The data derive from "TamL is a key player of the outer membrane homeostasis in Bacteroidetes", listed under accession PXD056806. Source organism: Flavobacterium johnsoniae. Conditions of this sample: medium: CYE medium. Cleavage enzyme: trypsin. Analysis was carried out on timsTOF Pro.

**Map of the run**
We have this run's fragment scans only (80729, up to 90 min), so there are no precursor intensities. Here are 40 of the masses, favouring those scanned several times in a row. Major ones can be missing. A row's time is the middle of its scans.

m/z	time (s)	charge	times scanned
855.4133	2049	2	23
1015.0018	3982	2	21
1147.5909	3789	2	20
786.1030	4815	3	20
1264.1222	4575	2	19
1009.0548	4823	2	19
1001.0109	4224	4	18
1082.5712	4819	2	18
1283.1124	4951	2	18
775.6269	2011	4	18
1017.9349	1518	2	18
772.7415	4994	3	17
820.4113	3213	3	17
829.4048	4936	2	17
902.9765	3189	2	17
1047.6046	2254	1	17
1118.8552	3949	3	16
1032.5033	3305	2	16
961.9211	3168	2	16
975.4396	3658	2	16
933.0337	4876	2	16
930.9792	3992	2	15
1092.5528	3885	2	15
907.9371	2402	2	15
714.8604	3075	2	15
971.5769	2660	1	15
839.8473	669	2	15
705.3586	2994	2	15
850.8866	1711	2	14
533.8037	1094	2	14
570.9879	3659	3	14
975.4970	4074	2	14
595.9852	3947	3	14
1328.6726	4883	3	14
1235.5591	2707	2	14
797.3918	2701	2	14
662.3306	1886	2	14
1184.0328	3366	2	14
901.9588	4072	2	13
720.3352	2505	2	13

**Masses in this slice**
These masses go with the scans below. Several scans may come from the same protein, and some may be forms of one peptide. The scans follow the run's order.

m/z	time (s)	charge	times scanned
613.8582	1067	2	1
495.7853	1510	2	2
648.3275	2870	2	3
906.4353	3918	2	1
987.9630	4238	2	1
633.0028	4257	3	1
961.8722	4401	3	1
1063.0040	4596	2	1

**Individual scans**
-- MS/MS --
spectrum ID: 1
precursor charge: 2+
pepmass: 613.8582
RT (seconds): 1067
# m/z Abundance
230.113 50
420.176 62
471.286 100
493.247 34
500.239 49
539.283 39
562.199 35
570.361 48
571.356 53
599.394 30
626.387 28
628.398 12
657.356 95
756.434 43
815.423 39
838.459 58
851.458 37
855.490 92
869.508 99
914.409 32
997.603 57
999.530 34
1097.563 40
Shortlist:
- TQKDAIVVPQK (0.99)
Source protein: Efflux transporter, RND family, MFP subunit (Fjoh_0906, A5FLI1)
Annotation:
230.113 → b2+
570.361 → y5+
657.356 → b6+
838.459 → b8-NH3+
855.490 → b8+
869.508 → y8+
997.603 → y9+

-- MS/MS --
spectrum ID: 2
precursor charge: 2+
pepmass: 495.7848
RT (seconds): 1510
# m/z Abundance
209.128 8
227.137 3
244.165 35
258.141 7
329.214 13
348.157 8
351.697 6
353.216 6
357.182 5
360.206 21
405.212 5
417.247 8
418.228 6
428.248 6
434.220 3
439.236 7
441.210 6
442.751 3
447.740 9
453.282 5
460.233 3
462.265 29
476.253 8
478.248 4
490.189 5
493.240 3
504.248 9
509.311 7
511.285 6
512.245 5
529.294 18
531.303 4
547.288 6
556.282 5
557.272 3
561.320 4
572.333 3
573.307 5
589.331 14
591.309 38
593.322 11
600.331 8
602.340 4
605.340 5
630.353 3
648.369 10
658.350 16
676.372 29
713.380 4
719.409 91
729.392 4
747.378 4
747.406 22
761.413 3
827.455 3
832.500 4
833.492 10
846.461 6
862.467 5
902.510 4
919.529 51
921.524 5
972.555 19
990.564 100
Shortlist:
- ASLKEFAPK (0.99)
Source protein: DUF3857 domain-containing protein (SAMN05444388_101365, A0A1M5GDM5)
Annotation:
227.137 → y2-NH3+
244.165 → y2+
348.157 → int. EFA
351.697 → y6-NH3++
360.206 → y6++
405.212 → int. KEF
462.265 → y4+
476.253 → int. KEFA
511.285 → b5-H2O+
529.294 → b5+
573.307 → y5-H2O+
591.309 → y5+
648.369 → a6+
658.350 → b6-H2O+
676.372 → b6+
719.409 → y6+
729.392 → b7-H2O+
747.406 → b7+
832.500 → y7+
902.510 → y8-NH3+
919.529 → y8+
990.564 → prec+

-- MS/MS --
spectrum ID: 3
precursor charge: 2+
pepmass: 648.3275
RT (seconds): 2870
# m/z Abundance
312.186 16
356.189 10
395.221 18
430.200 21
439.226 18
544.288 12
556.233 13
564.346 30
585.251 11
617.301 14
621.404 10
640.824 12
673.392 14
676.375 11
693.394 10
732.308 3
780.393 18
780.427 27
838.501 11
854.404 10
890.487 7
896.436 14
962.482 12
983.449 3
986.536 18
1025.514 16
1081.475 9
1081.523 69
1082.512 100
Shortlist:
- TIGEDSELIYR (0.90)
Source protein: Uncharacterized protein (SAMN05444388_10959, A0A1M6P4B0)
Annotation:
439.226 → y7-H2O++
585.251 → b6-H2O+
676.375 → y5-NH3+
693.394 → y5+
732.308 → b7+
780.427 → y6+
1081.523 → y9+

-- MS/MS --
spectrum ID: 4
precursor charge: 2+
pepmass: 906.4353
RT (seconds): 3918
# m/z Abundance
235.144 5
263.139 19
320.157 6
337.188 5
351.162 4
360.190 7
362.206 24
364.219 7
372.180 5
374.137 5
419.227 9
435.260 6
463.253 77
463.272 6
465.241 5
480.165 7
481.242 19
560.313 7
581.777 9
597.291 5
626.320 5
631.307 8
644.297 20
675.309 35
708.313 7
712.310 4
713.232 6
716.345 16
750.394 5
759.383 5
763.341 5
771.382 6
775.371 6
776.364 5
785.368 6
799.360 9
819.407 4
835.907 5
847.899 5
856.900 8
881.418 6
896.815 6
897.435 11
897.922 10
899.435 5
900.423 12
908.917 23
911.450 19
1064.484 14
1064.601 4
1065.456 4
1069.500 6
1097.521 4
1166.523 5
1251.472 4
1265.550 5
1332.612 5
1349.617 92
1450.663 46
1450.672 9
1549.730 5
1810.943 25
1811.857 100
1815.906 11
Shortlist:
- VYVTPSTYWAYGNYK (0.99)
Source protein: DUF3857 domain-containing protein (SAMN05444388_101365, A0A1M5GDM5)
Annotation:
235.144 → a2+
263.139 → b2+
362.206 → b3+
435.260 → a4+
463.253 → b4+
481.242 → y4+
560.313 → b5+
644.297 → y5+
675.309 → y11++
775.371 → y13++
847.899 → y14-H2O++
856.900 → y14++
897.435 → prec-H2O++
897.922 → prec-NH3++
911.450 → b8+
1064.484 → y8+
1097.521 → b9+
1349.617 → y11+
1450.663 → y12+
1549.730 → y13+
1811.857 → prec+

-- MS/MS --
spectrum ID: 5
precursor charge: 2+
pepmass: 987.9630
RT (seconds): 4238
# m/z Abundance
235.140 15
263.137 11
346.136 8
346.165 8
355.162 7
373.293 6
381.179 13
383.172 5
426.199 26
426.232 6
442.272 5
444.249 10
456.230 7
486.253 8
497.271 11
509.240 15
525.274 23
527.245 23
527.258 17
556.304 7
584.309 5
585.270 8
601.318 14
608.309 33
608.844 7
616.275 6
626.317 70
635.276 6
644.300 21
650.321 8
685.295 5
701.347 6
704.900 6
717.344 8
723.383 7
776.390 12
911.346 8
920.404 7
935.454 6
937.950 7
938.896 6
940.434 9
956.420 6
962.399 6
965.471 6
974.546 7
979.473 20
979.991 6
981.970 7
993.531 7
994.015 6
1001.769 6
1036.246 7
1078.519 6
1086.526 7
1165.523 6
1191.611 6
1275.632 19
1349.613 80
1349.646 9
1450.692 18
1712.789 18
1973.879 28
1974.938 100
Against scan 4, the neutral mass is about 163.06 Da heavier. Shared peaks include that scan's y5+, y11+ and y12+. Shifted by that mass: scan 4's b2+ to 426.199 (b3+ here), b3+ to 525.274 (b4+ here), b4+ to 626.317 (b5+ here), b5+ to 723.383 (b6+ here), y13+ to 1712.789 (y14+ here).
Shortlist:
- YVYVTPSTYWAYGNYK (0.90)
Source protein: DUF3857 domain-containing protein (SAMN05444388_101365, A0A1M5GDM5)
Annotation:
235.140 → a2+
263.137 → b2+
426.199 → b3+
497.271 → a4+
525.274 → b4+
608.309 → b5-H2O+
626.317 → b5+
635.276 → int. PSTYW
644.300 → y5+
723.383 → b6+
979.473 → prec-NH3++
1165.523 → y9+
1349.613 → y11+
1450.692 → y12+
1712.789 → y14+

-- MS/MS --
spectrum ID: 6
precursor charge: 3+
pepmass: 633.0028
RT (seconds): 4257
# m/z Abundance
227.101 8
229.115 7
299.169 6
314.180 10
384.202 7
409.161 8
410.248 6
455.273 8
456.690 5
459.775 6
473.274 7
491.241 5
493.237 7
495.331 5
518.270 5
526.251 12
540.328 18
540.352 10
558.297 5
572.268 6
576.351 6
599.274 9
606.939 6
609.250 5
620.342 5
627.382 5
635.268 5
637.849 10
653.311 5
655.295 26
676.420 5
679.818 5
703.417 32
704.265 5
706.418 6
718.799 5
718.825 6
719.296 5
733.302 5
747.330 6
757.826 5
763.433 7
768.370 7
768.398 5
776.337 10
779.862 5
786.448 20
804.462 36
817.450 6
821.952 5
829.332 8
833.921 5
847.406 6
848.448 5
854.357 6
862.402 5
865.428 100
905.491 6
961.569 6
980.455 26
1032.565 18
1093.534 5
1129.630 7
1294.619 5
Shortlist:
- KGQLLYTIDPLEYDTK (0.99)
Source protein: Efflux transporter, RND family, MFP subunit (Fjoh_0906, A5FLI1)
Annotation:
299.169 → int. GQL
314.180 → b3+
410.248 → b4-NH3+
526.251 → y4+
540.352 → b5+
655.295 → y5+
703.417 → b6+
768.370 → y6+
786.448 → b7-H2O+
804.462 → b7+
847.406 → y7-H2O+
865.428 → y7+
980.455 → y8+
1032.565 → b9+
1093.534 → y9+
1129.630 → b10+

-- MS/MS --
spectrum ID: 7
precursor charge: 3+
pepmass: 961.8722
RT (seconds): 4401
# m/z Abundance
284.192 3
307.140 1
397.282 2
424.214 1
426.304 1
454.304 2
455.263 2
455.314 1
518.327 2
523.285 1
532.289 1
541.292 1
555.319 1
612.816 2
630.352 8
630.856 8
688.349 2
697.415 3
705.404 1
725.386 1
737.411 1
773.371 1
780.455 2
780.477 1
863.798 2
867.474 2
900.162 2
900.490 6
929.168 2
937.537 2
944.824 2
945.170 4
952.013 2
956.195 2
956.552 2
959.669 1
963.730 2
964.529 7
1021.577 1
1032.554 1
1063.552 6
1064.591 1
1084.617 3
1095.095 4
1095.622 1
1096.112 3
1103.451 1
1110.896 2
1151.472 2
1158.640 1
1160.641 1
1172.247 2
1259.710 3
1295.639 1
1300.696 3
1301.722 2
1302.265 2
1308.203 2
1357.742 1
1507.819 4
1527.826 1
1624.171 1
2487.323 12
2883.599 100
Shortlist:
- VAIIGNQFIQPGSTVVPVPYVADKDKK (0.90)
Source protein: Efflux transporter, RND family, MFP subunit (Fjoh_0906, A5FLI1)
Annotation:
284.192 → b3+
397.282 → b4+
426.304 → a5+
454.304 → b5+
518.327 → y4+
523.285 → y9-H2O++
532.289 → y9++
630.352 → y11++
630.856 → y11++ M+1
867.474 → y24+++
900.490 → y17++
956.195 → prec-NH3+++
956.552 → b9+
964.529 → y18++
1084.617 → b10+
1158.640 → y21++
1259.710 → y11+
1300.696 → y24++
1507.819 → b15-H2O+
2487.323 → y23+
2883.599 → prec+

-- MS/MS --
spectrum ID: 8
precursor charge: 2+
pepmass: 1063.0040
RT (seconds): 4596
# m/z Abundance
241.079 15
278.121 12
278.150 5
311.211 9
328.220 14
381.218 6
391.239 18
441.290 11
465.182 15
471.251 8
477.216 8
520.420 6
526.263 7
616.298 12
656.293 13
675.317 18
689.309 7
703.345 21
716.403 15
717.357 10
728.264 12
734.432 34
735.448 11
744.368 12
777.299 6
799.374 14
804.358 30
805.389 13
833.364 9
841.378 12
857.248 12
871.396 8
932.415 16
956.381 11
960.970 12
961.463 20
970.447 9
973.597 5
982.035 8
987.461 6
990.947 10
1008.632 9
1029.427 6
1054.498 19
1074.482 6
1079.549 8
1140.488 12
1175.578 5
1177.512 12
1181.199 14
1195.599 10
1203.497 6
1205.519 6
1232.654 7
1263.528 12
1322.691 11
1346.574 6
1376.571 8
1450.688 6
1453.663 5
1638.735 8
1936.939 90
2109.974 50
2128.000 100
Shortlist:
- GMPIFEEQNESEPFVIMK (0.90)
Source protein: Phenazine biosynthesis protein PhzF (BKM63_05465, A0A1J7BUD7)
Annotation:
278.150 → y2+
391.239 → y3+
616.298 → int. PIFEE
675.317 → b6+
734.432 → y6+
804.358 → b7+
932.415 → b8+
1029.427 → b9-NH3+
1054.498 → prec-NH3++
1079.549 → y9+
1175.578 → y10-H2O+
1450.688 → y12+
1936.939 → y16+

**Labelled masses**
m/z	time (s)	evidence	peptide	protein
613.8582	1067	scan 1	TQKDAIVVPQK	Efflux transporter, RND family, MFP subunit (A5FLI1)
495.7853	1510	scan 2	ASLKEFAPK	DUF3857 domain-containing protein (A0A1M5GDM5)
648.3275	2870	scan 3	TIGEDSELIYR	Uncharacterized protein (A0A1M6P4B0)
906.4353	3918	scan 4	VYVTPSTYWAYGNYK	DUF3857 domain-containing protein (A0A1M5GDM5)
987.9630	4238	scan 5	YVYVTPSTYWAYGNYK	DUF3857 domain-containing protein (A0A1M5GDM5)
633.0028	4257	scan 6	KGQLLYTIDPLEYDTK	Efflux transporter, RND family, MFP subunit (A5FLI1)
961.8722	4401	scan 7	VAIIGNQFIQPGSTVVPVPYVADKDKK	Efflux transporter, RND family, MFP subunit (A5FLI1)
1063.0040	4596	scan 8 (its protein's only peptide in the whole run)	GMPIFEEQNESEPFVIMK	Phenazine biosynthesis protein PhzF (A0A1J7BUD7) (rests on one peptide)

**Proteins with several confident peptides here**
- Scans 1, 6 and 7: 3 peptides of Efflux transporter, RND family, MFP subunit (Fjoh_0906, A5FLI1). These scans cover residues 92-107, 300-310 and 357-383 of its 391 residues.
- Scans 2, 4 and 5: 3 peptides of DUF3857 domain-containing protein (SAMN05444388_101365, A0A1M5GDM5). These scans cover residues 172-187 and 273-281 of its 673 residues.